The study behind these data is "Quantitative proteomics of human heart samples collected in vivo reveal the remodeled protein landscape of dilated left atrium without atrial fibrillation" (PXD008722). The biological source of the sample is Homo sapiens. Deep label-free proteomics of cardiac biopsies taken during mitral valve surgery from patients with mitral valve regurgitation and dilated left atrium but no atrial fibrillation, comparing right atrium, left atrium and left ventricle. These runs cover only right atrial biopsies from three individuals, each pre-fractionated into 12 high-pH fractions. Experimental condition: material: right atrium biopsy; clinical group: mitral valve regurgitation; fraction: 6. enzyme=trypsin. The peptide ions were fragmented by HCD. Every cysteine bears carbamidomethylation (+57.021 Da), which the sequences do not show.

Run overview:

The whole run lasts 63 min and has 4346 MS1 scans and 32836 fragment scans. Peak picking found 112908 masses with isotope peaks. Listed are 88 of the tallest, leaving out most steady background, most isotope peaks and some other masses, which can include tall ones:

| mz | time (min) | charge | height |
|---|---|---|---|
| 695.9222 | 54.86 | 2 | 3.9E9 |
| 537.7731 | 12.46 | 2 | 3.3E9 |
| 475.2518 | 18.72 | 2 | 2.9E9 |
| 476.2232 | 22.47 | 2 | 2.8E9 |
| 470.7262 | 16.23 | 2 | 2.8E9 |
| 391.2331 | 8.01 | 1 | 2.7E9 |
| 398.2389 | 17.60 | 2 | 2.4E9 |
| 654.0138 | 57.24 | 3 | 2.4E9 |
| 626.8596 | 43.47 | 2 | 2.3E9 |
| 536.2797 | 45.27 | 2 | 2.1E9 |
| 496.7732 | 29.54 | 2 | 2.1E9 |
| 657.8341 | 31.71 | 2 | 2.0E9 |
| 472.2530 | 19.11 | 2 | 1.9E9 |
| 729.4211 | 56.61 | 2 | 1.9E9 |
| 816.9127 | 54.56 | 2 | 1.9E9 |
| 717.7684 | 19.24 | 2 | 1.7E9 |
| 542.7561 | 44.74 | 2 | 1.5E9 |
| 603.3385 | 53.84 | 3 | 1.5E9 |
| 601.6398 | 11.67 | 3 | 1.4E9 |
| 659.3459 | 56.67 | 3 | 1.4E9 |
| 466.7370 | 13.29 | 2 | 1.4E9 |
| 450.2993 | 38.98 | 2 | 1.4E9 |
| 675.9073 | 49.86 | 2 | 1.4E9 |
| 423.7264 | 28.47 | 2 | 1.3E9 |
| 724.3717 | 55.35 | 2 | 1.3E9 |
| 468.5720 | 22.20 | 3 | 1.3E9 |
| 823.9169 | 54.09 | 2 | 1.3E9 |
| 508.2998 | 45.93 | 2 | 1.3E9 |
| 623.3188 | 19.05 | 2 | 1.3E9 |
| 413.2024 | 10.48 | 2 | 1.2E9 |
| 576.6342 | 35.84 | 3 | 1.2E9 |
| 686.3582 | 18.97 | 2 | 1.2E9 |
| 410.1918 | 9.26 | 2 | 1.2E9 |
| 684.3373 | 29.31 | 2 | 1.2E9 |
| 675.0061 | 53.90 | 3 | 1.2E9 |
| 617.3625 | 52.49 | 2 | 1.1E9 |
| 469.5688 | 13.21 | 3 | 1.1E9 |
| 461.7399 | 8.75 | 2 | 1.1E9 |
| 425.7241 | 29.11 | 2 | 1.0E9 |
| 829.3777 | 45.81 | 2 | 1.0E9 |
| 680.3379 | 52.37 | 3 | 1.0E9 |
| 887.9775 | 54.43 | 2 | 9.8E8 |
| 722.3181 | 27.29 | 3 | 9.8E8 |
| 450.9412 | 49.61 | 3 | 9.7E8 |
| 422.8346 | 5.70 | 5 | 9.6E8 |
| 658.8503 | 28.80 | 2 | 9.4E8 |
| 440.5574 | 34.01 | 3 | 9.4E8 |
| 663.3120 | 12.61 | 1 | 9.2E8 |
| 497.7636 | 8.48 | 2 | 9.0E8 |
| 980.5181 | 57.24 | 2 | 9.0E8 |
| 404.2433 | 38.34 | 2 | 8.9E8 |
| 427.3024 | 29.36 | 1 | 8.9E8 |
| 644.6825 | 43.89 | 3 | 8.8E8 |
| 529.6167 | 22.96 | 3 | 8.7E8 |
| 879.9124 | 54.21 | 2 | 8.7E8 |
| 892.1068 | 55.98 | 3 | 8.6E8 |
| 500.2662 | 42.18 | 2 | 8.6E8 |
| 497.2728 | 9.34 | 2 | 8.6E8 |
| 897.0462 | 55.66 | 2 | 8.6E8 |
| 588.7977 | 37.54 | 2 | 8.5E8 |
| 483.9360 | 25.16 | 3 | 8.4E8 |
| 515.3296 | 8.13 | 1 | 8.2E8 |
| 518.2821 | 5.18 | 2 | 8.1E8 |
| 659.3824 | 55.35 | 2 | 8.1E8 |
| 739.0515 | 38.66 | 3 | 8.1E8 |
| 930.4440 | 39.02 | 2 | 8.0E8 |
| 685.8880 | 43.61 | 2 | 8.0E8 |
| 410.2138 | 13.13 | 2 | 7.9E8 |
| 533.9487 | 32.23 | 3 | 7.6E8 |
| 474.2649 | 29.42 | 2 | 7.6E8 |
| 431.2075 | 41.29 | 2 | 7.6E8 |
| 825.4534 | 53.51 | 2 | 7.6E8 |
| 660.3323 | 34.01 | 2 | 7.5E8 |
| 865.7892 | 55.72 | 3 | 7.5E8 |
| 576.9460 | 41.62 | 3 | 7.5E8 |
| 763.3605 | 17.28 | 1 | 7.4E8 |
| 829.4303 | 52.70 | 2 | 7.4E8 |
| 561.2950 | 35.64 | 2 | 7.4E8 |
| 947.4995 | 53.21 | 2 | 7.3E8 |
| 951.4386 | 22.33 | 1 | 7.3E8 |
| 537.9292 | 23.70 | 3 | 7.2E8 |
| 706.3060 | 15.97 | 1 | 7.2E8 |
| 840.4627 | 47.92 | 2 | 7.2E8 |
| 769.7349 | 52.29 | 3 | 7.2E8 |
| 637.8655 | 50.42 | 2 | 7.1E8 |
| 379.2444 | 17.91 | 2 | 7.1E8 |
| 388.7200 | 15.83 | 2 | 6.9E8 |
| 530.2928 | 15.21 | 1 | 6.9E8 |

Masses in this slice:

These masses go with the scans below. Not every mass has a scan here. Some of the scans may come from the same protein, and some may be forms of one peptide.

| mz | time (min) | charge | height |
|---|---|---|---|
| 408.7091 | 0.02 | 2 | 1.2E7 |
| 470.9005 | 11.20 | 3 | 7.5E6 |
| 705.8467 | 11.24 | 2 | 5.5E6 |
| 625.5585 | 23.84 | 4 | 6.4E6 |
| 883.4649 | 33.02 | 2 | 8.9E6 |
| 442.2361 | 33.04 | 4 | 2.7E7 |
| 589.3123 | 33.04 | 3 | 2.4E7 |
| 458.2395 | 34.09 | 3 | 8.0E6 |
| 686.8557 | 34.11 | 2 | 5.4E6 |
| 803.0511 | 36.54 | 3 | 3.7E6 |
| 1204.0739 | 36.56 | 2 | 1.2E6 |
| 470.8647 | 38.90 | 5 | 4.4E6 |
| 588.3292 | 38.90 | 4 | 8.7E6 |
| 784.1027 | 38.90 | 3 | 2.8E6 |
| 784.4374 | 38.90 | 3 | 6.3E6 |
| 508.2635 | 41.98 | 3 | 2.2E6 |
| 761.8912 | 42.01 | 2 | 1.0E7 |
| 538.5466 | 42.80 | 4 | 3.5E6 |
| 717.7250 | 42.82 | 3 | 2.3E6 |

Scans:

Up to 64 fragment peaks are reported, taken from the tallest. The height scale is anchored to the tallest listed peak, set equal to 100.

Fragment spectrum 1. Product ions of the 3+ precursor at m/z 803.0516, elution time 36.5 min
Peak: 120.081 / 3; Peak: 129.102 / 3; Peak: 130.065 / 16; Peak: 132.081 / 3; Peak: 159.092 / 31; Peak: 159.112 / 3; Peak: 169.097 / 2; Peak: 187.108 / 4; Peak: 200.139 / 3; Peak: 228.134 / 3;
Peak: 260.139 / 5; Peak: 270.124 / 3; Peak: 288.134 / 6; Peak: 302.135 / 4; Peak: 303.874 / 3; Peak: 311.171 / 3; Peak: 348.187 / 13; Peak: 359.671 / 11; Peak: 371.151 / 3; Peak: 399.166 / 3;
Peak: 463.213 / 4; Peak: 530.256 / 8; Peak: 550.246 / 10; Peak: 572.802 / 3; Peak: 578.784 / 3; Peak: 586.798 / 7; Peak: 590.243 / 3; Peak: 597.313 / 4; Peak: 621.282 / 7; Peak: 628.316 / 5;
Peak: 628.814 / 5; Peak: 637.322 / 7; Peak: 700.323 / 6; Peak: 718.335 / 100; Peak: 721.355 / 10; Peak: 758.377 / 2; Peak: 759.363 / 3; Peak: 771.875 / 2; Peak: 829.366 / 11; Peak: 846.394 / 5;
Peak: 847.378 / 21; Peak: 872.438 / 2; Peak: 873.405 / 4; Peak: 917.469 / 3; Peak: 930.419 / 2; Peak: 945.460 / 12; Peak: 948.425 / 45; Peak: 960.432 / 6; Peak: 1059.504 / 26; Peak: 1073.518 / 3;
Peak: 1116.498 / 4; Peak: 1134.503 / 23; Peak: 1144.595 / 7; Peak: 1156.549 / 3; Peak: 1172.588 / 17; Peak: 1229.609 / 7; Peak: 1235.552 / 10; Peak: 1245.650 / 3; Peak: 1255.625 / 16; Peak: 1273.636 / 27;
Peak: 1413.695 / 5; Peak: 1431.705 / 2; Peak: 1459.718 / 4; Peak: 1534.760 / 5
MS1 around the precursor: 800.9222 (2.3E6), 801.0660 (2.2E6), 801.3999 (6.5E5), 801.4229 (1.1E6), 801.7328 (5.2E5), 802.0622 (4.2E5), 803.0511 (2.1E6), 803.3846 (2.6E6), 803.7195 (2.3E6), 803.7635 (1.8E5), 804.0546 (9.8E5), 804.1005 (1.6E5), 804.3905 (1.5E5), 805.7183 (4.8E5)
ID: VSDVSRDSVNLTWTEPASDGGSK
Confidence in the match: near certain
Labelled peaks: 348.187: y4, 463.213: y5, 550.246: y6, 621.282: y7, 718.335: y8, 359.671: y8^2+, 847.378: y9, 948.425: y10, 1134.503: y11, 1235.552: y12, 187.108: b2, 302.135: b3, 759.363: b7, 846.394: b8, 945.460: b9, 1059.504: b10, 530.256: b10^2+, 1172.588: b11, 586.798: b11^2+, 1273.636: b12, 637.322: b12^2+, 1459.718: b13, 129.102: y1-H2O, 700.323: y8-H2O, 930.419: y10-H2O, 1116.498: y11-H2O, 873.405: y17-H2O^2+, 169.097: b2-H2O, 829.366: b8-NH3, 1255.625: b12-H2O, 628.316: b12-H2O^2+, 628.814: b12-NH3^2+, 721.355: b13-H2O^2+, 771.875: b14-H2O^2+, 159.112: a2, 917.469: a9, 1144.595: a11, 200.139: int NL-CO, 228.134: int NL, 260.139: int TW-CO, 270.124: int TW-H2O, 288.134: int TW, 159.092: imm(W)

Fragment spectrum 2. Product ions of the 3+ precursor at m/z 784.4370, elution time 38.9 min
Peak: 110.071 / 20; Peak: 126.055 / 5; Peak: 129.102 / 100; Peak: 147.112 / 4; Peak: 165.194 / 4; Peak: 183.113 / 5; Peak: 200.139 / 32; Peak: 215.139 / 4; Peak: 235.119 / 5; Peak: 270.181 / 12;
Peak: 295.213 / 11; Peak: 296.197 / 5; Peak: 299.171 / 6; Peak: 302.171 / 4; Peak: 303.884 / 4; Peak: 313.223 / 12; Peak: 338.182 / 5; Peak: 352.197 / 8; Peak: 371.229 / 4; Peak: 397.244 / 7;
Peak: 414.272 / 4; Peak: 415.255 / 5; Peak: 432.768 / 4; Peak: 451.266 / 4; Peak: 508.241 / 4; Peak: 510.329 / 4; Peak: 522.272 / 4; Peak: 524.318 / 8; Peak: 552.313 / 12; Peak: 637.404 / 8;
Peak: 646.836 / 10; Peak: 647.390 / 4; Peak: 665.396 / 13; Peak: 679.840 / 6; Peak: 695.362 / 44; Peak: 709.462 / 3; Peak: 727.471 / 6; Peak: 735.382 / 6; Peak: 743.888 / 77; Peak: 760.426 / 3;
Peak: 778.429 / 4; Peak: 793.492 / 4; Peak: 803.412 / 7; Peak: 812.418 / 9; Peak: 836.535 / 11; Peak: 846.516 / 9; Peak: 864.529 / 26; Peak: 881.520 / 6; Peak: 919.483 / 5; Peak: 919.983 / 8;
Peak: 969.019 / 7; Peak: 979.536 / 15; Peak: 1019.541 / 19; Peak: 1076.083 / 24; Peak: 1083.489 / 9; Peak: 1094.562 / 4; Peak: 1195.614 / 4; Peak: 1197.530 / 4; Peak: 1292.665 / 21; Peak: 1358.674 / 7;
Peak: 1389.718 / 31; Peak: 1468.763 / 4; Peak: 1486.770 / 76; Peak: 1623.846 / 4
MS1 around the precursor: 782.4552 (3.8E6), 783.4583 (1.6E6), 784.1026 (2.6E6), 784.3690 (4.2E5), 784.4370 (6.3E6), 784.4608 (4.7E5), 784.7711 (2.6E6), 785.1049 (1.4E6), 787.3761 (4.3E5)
ID: AKLTVTLHPPPTDSTLRPMFK at M+1
Confidence in the match: near certain
Labelled peaks: 147.112: y1, 522.272: y4, 979.536: y8, 1094.562: y9, 1195.614: y10, 1292.665: y11, 646.836: y11^2+, 1389.718: y12, 695.362: y12^2+, 1486.770: y13, 743.888: y13^2+, 812.418: y14^2+, 919.483: y16^2+, 969.019: y17^2+, 1019.541: y18^2+, 1076.083: y19^2+, 760.426: y20^3+, 200.139: b2, 313.223: b3, 414.272: b4, 727.471: b7, 864.529: b8, 432.768: b8^2+, 129.102: y1-H2O, 1468.763: y13-H2O, 735.382: y13-NH3^2+, 803.412: y14-H2O^2+, 183.113: b2-NH3, 295.213: b3-H2O, 296.197: b3-NH3, 397.244: b4-NH3, 709.462: b7-H2O, 846.516: b8-H2O, 836.535: a8, 778.429: p-NH3^3+, 215.139: int LT, 235.119: int HP, 302.171: int TVT, 352.197: int TLH, 415.255: int LTVT, 451.266: int VTLH, 508.241: int PPPTD, 110.071: imm(H), 919.983: y16^2+ 13C

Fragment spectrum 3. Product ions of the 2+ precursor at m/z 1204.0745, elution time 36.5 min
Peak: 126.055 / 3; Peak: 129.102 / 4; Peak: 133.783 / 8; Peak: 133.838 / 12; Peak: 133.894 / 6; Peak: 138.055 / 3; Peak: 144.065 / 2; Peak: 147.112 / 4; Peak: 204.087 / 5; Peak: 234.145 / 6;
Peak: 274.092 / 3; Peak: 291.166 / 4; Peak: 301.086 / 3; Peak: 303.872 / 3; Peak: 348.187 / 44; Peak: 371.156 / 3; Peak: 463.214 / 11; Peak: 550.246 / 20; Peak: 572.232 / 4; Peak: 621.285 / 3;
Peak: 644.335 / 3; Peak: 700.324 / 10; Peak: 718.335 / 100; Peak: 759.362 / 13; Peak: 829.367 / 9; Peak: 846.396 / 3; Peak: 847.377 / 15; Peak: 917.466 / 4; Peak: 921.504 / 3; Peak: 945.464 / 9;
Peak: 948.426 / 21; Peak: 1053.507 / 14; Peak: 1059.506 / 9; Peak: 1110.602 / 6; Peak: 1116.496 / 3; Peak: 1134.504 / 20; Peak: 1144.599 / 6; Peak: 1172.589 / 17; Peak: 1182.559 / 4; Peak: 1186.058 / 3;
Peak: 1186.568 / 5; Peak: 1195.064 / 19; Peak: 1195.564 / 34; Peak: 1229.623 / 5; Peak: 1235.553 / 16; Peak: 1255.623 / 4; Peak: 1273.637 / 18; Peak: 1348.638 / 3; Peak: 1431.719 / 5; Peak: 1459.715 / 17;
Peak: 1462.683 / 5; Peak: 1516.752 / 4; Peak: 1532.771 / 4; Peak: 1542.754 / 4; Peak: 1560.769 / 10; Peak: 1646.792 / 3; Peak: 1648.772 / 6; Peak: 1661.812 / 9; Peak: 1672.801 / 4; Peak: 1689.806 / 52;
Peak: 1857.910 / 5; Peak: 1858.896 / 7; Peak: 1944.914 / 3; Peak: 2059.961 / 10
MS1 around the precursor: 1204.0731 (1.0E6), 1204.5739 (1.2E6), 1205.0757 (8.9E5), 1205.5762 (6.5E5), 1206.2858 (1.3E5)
The same neutral mass as scan 1, at another charge and at about the same time. Shared peaks include that scan's y5, y6, y7, y8, y9, y10, y11 and y12.
ID: VSDVSRDSVNLTWTEPASDGGSK
Confidence in the match: near certain
Labelled peaks: 147.112: y1, 234.145: y2, 291.166: y3, 348.187: y4, 463.214: y5, 550.246: y6, 621.285: y7, 718.335: y8, 847.377: y9, 948.426: y10, 1134.504: y11, 1235.553: y12, 1348.638: y13, 1462.683: y14, 1648.772: y16, 1053.507: y20^2+, 644.335: b6, 759.362: b7, 846.396: b8, 945.464: b9, 1059.506: b10, 1172.589: b11, 1273.637: b12, 1459.715: b13, 1560.769: b14, 1689.806: b15, 1857.910: b17, 1944.914: b18, 2059.961: b19, 129.102: y1-H2O, 700.324: y8-H2O, 1116.496: y11-H2O, 829.367: b8-NH3, 1255.623: b12-H2O, 1542.754: b14-H2O, 917.466: a9, 1144.599: a11, 1431.719: a13, 1532.771: a14, 1661.812: a15, 1195.064: p-H2O^2+, 1195.564: p-NH3^2+, 371.156: int PASD

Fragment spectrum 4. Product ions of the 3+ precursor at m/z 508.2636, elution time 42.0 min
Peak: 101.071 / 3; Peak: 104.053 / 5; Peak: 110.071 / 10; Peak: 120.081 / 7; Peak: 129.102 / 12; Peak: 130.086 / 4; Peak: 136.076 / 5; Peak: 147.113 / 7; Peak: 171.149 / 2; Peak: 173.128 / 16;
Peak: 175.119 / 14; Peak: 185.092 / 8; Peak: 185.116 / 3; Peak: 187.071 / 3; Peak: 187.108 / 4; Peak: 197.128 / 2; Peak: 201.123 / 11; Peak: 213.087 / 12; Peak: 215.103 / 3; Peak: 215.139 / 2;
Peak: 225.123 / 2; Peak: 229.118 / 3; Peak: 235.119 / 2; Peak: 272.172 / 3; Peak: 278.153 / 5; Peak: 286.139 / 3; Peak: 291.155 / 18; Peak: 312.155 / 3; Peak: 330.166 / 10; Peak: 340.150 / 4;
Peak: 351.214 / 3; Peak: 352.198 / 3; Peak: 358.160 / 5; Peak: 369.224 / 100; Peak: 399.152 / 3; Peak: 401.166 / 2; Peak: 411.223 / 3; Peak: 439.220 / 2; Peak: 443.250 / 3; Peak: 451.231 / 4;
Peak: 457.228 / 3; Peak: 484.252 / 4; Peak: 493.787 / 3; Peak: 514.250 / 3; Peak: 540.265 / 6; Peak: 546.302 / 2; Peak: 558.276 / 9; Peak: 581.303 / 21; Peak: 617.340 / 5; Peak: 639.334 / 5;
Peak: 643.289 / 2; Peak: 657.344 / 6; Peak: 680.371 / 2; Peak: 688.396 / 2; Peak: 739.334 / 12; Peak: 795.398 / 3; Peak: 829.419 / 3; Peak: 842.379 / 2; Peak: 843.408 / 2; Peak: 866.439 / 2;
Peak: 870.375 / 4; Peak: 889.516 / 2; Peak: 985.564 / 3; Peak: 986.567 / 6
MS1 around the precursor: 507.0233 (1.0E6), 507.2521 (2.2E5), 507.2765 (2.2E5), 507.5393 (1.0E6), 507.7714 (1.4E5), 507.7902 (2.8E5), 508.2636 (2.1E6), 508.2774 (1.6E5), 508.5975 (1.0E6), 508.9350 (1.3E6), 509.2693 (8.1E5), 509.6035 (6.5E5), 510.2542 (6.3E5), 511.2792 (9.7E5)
ID: TVELDVADVPDPPR
Confidence in the match: near certain
Labelled peaks: 175.119: y1, 272.172: y2, 369.224: y3, 185.116: y3^2+, 484.252: y4, 581.303: y5, 291.155: y5^2+, 680.371: y6, 795.398: y7, 866.439: y8, 201.123: b2, 330.166: b3, 443.250: b4, 558.276: b5, 657.344: b6, 843.408: b8, 351.214: y3-H2O, 352.198: y3-NH3, 312.155: b3-H2O, 540.265: b5-H2O, 639.334: b6-H2O, 173.128: a2, 185.092: int PD-CO, 187.071: int AD, 187.108: int DV-CO, 197.128: int VP, 213.087: int PD, 215.103: int DV, 229.118: int VE, 286.139: int DVA, 340.150: int ELD-H2O, 358.160: int ELD, 401.166: int DVAD, 457.228: int VELD

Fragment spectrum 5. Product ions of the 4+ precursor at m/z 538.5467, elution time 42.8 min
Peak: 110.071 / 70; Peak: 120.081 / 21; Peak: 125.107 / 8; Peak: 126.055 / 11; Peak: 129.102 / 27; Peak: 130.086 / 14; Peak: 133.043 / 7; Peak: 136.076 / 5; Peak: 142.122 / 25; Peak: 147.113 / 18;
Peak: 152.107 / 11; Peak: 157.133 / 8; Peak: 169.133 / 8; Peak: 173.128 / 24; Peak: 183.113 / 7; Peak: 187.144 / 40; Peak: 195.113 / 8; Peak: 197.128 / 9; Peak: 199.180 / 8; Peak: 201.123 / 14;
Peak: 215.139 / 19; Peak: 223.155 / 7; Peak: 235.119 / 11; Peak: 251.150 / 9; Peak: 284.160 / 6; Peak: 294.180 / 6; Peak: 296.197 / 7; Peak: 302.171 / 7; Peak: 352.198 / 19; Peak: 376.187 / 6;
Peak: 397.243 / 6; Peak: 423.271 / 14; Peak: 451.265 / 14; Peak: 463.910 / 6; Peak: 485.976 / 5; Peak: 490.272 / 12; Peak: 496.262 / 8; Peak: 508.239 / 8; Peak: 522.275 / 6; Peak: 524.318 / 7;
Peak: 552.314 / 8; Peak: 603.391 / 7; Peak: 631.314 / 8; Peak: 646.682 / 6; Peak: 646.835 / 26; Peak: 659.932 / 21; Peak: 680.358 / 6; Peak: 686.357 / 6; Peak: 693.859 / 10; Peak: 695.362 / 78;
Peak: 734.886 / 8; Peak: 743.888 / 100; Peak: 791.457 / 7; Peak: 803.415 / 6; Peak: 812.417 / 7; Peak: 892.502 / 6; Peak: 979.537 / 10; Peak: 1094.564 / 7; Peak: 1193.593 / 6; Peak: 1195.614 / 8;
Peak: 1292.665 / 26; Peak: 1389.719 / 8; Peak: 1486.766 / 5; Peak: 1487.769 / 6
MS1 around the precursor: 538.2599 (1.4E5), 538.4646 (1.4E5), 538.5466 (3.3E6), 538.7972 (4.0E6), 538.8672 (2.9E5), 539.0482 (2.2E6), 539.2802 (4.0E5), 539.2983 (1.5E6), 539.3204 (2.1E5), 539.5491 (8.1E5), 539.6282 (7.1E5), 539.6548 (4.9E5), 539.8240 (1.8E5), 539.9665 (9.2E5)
ID: LTVTLHPPPTDSTLRPMFK
Confidence in the match: near certain
Labelled peaks: 147.113: y1, 294.180: y2, 522.275: y4, 791.457: y6, 892.502: y7, 979.537: y8, 490.272: y8^2+, 1094.564: y9, 1195.614: y10, 1292.665: y11, 646.835: y11^2+, 1389.719: y12, 695.362: y12^2+, 463.910: y12^3+, 1486.766: y13, 743.888: y13^2+, 496.262: y13^3+, 812.417: y14^2+, 215.139: b2, 129.102: y1-H2O, 130.086: y1-NH3, 686.357: y12-H2O^2+, 734.886: y13-H2O^2+, 803.415: y14-H2O^2+, 197.128: b2-H2O, 296.197: b3-H2O, 397.243: b4-H2O, 187.144: a2, 173.128: int TV-CO, 183.113: int TV-H2O, 195.113: int PP, 201.123: int TV, 223.155: int LH-CO, 235.119: int HP, 251.150: int LH, 284.160: int TVT-H2O, 302.171: int TVT, 352.198: int TLH, 451.265: int VTLH, 508.239: int PPPTD, 110.071: imm(H), 120.081: imm(F), 1487.769: y13 13C

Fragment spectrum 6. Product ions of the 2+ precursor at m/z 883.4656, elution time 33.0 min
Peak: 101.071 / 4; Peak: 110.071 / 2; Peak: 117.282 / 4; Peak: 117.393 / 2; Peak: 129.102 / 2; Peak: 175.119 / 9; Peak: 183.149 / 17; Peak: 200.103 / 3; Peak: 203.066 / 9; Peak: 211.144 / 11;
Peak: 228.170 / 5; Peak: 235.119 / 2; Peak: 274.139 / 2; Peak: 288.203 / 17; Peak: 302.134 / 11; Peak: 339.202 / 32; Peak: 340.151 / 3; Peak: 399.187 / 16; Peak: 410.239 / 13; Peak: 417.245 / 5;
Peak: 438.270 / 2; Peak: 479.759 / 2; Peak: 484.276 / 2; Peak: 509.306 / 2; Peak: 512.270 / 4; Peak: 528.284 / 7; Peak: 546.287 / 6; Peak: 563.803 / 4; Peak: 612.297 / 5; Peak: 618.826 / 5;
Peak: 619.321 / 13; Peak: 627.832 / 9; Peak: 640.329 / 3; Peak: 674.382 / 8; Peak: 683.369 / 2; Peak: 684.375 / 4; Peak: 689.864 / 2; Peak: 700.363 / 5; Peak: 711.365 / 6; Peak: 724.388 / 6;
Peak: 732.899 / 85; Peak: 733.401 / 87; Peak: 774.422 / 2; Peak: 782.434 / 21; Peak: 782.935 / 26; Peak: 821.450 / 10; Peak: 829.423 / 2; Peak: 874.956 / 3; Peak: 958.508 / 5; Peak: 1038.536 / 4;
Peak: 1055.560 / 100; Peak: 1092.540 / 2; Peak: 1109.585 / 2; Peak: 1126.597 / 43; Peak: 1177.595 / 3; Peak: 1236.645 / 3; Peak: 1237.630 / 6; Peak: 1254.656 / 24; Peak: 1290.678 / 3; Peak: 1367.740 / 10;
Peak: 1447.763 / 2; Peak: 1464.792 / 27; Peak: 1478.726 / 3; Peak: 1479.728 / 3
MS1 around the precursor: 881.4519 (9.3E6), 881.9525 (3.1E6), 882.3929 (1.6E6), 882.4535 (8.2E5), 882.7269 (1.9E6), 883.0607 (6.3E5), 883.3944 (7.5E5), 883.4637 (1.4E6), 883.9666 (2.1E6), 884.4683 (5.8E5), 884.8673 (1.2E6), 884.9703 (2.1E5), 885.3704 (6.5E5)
ID: SDVPIQAPHFKEELR
Confidence in the match: near certain
Labelled peaks: 175.119: y1, 288.203: y2, 417.245: y3, 546.287: y4, 674.382: y5, 821.450: y6, 958.508: y7, 479.759: y7^2+, 1055.560: y8, 528.284: y8^2+, 1126.597: y9, 563.803: y9^2+, 1254.656: y10, 627.832: y10^2+, 1367.740: y11, 684.375: y11^2+, 1464.792: y12, 732.899: y12^2+, 782.434: y13^2+, 203.066: b2, 302.134: b3, 399.187: b4, 512.270: b5, 640.329: b6, 711.365: b7, 1092.540: b10, 1478.726: b13, 1038.536: y8-NH3, 1236.645: y10-H2O, 1237.630: y10-NH3, 618.826: y10-H2O^2+, 619.321: y10-NH3^2+, 1447.763: y12-NH3, 724.388: y12-NH3^2+, 274.139: a3, 484.276: a5, 683.369: a7, 874.956: p-NH3^2+, 183.149: int PI-CO, 200.103: int QA, 211.144: int PI, 235.119: int PH, 339.202: int PIQ, 410.239: int PIQA, 438.270: int VPIQ, 101.071: imm(Q), 110.071: imm(H), 733.401: y12^2+ 13C, 782.935: y13^2+ 13C, 1479.728: b13 13C

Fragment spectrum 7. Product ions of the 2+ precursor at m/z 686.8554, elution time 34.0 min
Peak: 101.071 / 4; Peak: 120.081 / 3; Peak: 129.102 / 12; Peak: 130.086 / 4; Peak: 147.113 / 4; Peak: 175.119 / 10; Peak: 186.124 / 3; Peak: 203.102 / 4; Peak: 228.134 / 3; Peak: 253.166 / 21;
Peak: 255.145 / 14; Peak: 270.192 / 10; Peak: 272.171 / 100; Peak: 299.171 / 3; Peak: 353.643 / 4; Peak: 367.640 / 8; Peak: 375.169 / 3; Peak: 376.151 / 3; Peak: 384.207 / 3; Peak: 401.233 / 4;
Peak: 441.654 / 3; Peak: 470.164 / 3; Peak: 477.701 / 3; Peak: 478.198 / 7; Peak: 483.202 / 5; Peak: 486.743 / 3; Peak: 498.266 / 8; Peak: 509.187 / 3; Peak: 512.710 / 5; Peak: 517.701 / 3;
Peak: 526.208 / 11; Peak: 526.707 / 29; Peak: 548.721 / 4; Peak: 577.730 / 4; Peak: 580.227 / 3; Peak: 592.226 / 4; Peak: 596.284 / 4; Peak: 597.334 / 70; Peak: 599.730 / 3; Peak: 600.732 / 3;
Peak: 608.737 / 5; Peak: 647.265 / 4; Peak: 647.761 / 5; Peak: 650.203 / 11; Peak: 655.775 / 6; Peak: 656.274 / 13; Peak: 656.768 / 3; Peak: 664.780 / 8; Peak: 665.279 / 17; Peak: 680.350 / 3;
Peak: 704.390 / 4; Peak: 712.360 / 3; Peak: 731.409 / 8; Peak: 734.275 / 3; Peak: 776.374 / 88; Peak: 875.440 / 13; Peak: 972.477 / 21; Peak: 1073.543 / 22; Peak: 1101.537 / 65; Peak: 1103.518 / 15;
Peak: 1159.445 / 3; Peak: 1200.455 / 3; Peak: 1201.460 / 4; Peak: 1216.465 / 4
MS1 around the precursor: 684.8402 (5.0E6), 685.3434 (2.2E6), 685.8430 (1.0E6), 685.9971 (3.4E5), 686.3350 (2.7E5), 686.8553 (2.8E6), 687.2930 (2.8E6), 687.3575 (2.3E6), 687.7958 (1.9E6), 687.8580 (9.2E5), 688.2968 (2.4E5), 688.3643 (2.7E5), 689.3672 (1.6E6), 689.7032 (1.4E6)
ID: LRMPYDVPEPR
Confidence in the match: near certain
Labelled peaks: 175.119: y1, 272.171: y2, 498.266: y4, 597.334: y5, 299.171: y5^2+, 712.360: y6, 972.477: y8, 1103.518: y9, 270.192: b2, 401.233: b3, 776.374: b6, 875.440: b7, 1101.537: b9, 255.145: y2-NH3, 253.166: b2-NH3, 384.207: b3-NH3, 1073.543: a9, 376.151: int PYD

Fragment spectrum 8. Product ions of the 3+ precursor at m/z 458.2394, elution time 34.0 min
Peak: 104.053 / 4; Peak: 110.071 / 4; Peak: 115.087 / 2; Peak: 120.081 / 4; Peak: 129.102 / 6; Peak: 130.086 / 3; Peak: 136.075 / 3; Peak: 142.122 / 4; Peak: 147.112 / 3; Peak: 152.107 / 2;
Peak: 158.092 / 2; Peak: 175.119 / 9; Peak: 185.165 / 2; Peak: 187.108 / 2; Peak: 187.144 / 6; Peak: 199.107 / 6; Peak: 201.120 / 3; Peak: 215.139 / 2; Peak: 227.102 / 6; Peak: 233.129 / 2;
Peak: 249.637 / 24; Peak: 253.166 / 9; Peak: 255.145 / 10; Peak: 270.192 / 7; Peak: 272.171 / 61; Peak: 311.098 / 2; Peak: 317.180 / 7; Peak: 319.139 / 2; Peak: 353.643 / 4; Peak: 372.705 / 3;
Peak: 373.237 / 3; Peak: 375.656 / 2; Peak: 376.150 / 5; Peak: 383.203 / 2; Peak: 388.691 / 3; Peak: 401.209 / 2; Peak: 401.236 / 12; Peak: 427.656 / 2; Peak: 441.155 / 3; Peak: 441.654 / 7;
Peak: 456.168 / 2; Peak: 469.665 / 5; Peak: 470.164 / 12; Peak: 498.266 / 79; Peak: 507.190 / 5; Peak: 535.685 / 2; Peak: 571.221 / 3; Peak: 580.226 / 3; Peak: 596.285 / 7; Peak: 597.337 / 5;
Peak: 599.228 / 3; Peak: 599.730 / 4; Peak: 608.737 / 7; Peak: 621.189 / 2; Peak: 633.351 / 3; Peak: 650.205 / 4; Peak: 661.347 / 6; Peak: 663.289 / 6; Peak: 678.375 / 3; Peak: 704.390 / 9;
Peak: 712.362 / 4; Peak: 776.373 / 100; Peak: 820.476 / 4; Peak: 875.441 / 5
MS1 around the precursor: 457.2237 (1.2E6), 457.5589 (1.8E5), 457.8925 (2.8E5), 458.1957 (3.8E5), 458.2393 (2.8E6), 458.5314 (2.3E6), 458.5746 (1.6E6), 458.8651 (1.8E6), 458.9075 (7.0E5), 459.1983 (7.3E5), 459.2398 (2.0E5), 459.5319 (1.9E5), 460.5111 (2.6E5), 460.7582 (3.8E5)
The same neutral mass as scan 7, at another charge and at about the same time. The peaks in common include that scan's b3, b6, b7, y1, y2, y4, y5 and y6.
ID: LRMPYDVPEPR
Confidence in the match: near certain
Labelled peaks: 175.119: y1, 272.171: y2, 401.209: y3, 498.266: y4, 249.637: y4^2+, 597.337: y5, 712.362: y6, 270.192: b2, 401.236: b3, 201.120: b3^2+, 661.347: b5, 776.373: b6, 388.691: b6^2+, 875.441: b7, 158.092: y1-NH3, 255.145: y2-NH3, 383.203: y3-H2O, 253.166: b2-NH3, 373.237: a3, 633.351: a5, 199.107: int PE-CO, 227.102: int PE, 376.150: int PYD, 507.190: int MPYD, 104.053: imm(M), 136.075: imm(Y)

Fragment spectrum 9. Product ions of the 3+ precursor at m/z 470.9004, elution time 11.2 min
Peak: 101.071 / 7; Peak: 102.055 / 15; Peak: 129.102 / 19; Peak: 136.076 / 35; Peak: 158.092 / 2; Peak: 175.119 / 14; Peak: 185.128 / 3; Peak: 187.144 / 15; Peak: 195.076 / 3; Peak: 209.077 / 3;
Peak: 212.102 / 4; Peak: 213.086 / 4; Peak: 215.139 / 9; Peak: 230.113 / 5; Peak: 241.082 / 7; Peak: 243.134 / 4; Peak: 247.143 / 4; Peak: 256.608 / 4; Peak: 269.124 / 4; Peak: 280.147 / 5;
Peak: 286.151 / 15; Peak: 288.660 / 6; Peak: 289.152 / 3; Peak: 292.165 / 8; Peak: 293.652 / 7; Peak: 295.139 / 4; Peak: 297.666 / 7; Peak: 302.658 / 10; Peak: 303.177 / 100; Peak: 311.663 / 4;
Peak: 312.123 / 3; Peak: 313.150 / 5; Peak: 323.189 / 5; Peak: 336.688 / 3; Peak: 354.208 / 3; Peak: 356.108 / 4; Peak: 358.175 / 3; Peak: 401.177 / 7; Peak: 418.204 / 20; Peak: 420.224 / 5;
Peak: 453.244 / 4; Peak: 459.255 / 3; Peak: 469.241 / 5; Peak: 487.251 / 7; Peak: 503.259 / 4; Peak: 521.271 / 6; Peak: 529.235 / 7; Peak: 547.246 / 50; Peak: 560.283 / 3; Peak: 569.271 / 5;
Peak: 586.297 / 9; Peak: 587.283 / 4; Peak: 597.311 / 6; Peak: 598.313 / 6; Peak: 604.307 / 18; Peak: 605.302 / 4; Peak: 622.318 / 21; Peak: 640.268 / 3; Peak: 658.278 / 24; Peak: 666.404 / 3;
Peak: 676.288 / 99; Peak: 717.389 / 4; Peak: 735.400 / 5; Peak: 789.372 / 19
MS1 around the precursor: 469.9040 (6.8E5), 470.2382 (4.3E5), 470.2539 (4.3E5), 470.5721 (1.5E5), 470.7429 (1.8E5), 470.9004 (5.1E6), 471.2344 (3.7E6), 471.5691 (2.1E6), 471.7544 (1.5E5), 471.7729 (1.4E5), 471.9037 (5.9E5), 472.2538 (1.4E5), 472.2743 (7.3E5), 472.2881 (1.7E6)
ID: YKQTTIEEDQR
Confidence in the match: near certain
Labelled peaks: 175.119: y1, 303.177: y2, 418.204: y3, 547.246: y4, 676.288: y5, 789.372: y6, 292.165: b2, 420.224: b3, 521.271: b4, 622.318: b5, 311.663: b5^2+, 735.400: b6, 158.092: y1-NH3, 286.151: y2-NH3, 401.177: y3-NH3, 529.235: y4-H2O, 658.278: y5-H2O, 503.259: b4-H2O, 604.307: b5-H2O, 302.658: b5-H2O^2+, 717.389: b6-H2O, 187.144: int TI-CO, 212.102: int QT-H2O, 215.139: int TI, 230.113: int QT, 243.134: int IE, 459.255: int KQTT, 101.071: imm(Q), 102.055: imm(E), 136.076: imm(Y)

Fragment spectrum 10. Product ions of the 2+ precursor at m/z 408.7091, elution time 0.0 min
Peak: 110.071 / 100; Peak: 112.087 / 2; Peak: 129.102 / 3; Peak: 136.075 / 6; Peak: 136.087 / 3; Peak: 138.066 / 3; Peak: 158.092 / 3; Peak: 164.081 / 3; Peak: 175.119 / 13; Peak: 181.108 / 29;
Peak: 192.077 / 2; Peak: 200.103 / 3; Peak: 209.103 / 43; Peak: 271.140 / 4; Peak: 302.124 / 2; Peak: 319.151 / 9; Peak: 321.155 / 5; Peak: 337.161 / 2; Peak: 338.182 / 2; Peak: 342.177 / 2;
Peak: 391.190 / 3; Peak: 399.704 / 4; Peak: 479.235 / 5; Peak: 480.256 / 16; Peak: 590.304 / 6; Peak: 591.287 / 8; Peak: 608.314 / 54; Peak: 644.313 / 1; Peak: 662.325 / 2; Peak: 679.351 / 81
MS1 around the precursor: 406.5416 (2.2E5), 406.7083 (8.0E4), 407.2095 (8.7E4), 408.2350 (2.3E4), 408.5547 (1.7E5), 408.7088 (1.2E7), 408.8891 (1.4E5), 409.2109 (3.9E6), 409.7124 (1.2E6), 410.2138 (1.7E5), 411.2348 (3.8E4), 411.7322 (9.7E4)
ID: HAQAAYR
Confidence in the match: near certain
Labelled peaks: 175.119: y1, 338.182: y2, 480.256: y4, 608.314: y5, 679.351: y6, 209.103: b2, 337.161: b3, 479.235: b5, 158.092: y1-NH3, 321.155: y2-NH3, 591.287: y5-NH3, 662.325: y6-NH3, 319.151: b3-H2O, 181.108: a2, 399.704: p-H2O^2+, 200.103: int AQ, 271.140: int AQA, 342.177: int AQAA, 110.071: imm(H), 112.087: imm(R-NH3), 136.075: imm(Y)

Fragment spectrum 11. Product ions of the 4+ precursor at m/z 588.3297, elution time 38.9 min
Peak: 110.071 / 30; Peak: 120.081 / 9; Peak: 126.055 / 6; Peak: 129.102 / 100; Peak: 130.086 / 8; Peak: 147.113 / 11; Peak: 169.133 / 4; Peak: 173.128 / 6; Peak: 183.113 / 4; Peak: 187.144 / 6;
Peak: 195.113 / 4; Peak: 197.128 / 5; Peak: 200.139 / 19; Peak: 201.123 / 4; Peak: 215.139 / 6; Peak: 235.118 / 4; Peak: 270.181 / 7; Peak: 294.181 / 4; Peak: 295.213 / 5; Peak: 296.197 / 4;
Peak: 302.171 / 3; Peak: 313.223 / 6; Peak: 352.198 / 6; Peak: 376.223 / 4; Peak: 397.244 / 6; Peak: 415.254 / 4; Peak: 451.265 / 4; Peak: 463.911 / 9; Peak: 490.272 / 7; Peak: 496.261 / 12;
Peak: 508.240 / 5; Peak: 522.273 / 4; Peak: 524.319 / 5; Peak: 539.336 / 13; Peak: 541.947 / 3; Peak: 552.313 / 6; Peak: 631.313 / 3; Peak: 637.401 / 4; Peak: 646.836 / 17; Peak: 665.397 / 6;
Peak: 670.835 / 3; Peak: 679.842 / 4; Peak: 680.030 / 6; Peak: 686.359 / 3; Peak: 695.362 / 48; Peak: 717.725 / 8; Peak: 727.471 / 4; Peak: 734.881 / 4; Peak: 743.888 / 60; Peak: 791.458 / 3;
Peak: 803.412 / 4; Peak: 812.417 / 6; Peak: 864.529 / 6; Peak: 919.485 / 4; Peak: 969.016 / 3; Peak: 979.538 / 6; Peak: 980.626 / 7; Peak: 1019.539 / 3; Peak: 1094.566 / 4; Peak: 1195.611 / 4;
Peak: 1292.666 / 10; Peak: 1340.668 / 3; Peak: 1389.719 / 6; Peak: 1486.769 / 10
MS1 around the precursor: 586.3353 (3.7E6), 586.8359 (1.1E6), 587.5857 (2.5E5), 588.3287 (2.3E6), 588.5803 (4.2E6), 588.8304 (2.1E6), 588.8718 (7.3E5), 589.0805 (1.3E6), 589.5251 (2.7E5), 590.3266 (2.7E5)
Relative to scan 5, the neutral mass is about 199.13 Da heavier. The peaks in common include that scan's y11^2+, y12, y12^2+, y12^3+, y13, y13^2+, y13^3+ and y14^2+.
ID: AKLTVTLHPPPTDSTLRPMFK
Confidence in the match: near certain
Labelled peaks: 147.113: y1, 294.181: y2, 522.273: y4, 791.458: y6, 979.538: y8, 490.272: y8^2+, 1094.566: y9, 1195.611: y10, 1292.666: y11, 646.836: y11^2+, 1389.719: y12, 695.362: y12^2+, 463.911: y12^3+, 1486.769: y13, 743.888: y13^2+, 496.261: y13^3+, 812.417: y14^2+, 541.947: y14^3+, 919.485: y16^2+, 969.016: y17^2+, 1019.539: y18^2+, 680.030: y18^3+, 717.725: y19^3+, 200.139: b2, 313.223: b3, 727.471: b7, 864.529: b8, 129.102: y1-H2O, 130.086: y1-NH3, 686.359: y12-H2O^2+, 734.881: y13-H2O^2+, 803.412: y14-H2O^2+, 183.113: b2-NH3, 295.213: b3-H2O, 296.197: b3-NH3, 397.244: b4-NH3, 173.128: int TV-CO, 187.144: int LT-CO, 195.113: int PP, 197.128: int LT-H2O, 201.123: int TV, 215.139: int LT, 235.118: int HP, 302.171: int TVT, 352.198: int TLH, 415.254: int LTVT, 451.265: int VTLH, 508.240: int PPPTD, 110.071: imm(H), 120.081: imm(F)

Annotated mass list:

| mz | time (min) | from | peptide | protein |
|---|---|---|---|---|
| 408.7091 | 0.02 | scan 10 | HAQAAYR | TTN |
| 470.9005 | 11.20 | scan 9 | YKQTTIEEDQR | TTN |
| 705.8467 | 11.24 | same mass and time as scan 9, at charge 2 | YKQTTIEEDQR | TTN |
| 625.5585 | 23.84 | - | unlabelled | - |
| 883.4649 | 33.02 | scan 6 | SDVPIQAPHFKEELR | TTN |
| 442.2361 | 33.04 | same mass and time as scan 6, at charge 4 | SDVPIQAPHFKEELR | TTN |
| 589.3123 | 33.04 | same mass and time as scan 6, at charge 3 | SDVPIQAPHFKEELR | TTN |
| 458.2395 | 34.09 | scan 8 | LRMPYDVPEPR | TTN |
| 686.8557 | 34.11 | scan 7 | LRMPYDVPEPR | TTN |
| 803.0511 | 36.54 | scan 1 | VSDVSRDSVNLTWTEPASDGGSK | TTN |
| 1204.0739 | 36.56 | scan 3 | VSDVSRDSVNLTWTEPASDGGSK | TTN |
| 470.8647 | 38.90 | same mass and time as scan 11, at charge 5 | AKLTVTLHPPPTDSTLRPMFK | TTN |
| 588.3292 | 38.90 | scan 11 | AKLTVTLHPPPTDSTLRPMFK | TTN |
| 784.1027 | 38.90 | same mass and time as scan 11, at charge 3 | AKLTVTLHPPPTDSTLRPMFK | TTN |
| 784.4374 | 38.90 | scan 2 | AKLTVTLHPPPTDSTLRPMFK at M+1 | TTN |
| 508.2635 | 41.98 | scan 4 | TVELDVADVPDPPR | TTN |
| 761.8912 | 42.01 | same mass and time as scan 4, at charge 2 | TVELDVADVPDPPR | TTN |
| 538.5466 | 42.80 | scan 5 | LTVTLHPPPTDSTLRPMFK | TTN |
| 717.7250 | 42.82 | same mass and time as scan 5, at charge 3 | LTVTLHPPPTDSTLRPMFK | TTN |

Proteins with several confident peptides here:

- Scans 1, 2, 3, 4, 5, 6, 7, 8, 9, 10 and 11: 8 peptides of Titin (TTN, Q8WZ42). These scans cover residues 31848-31862, 32040-32053, 32057-32079, 32705-32725, 32895-32905, 32907-32917 and 33109-33115 of its 34350 residues.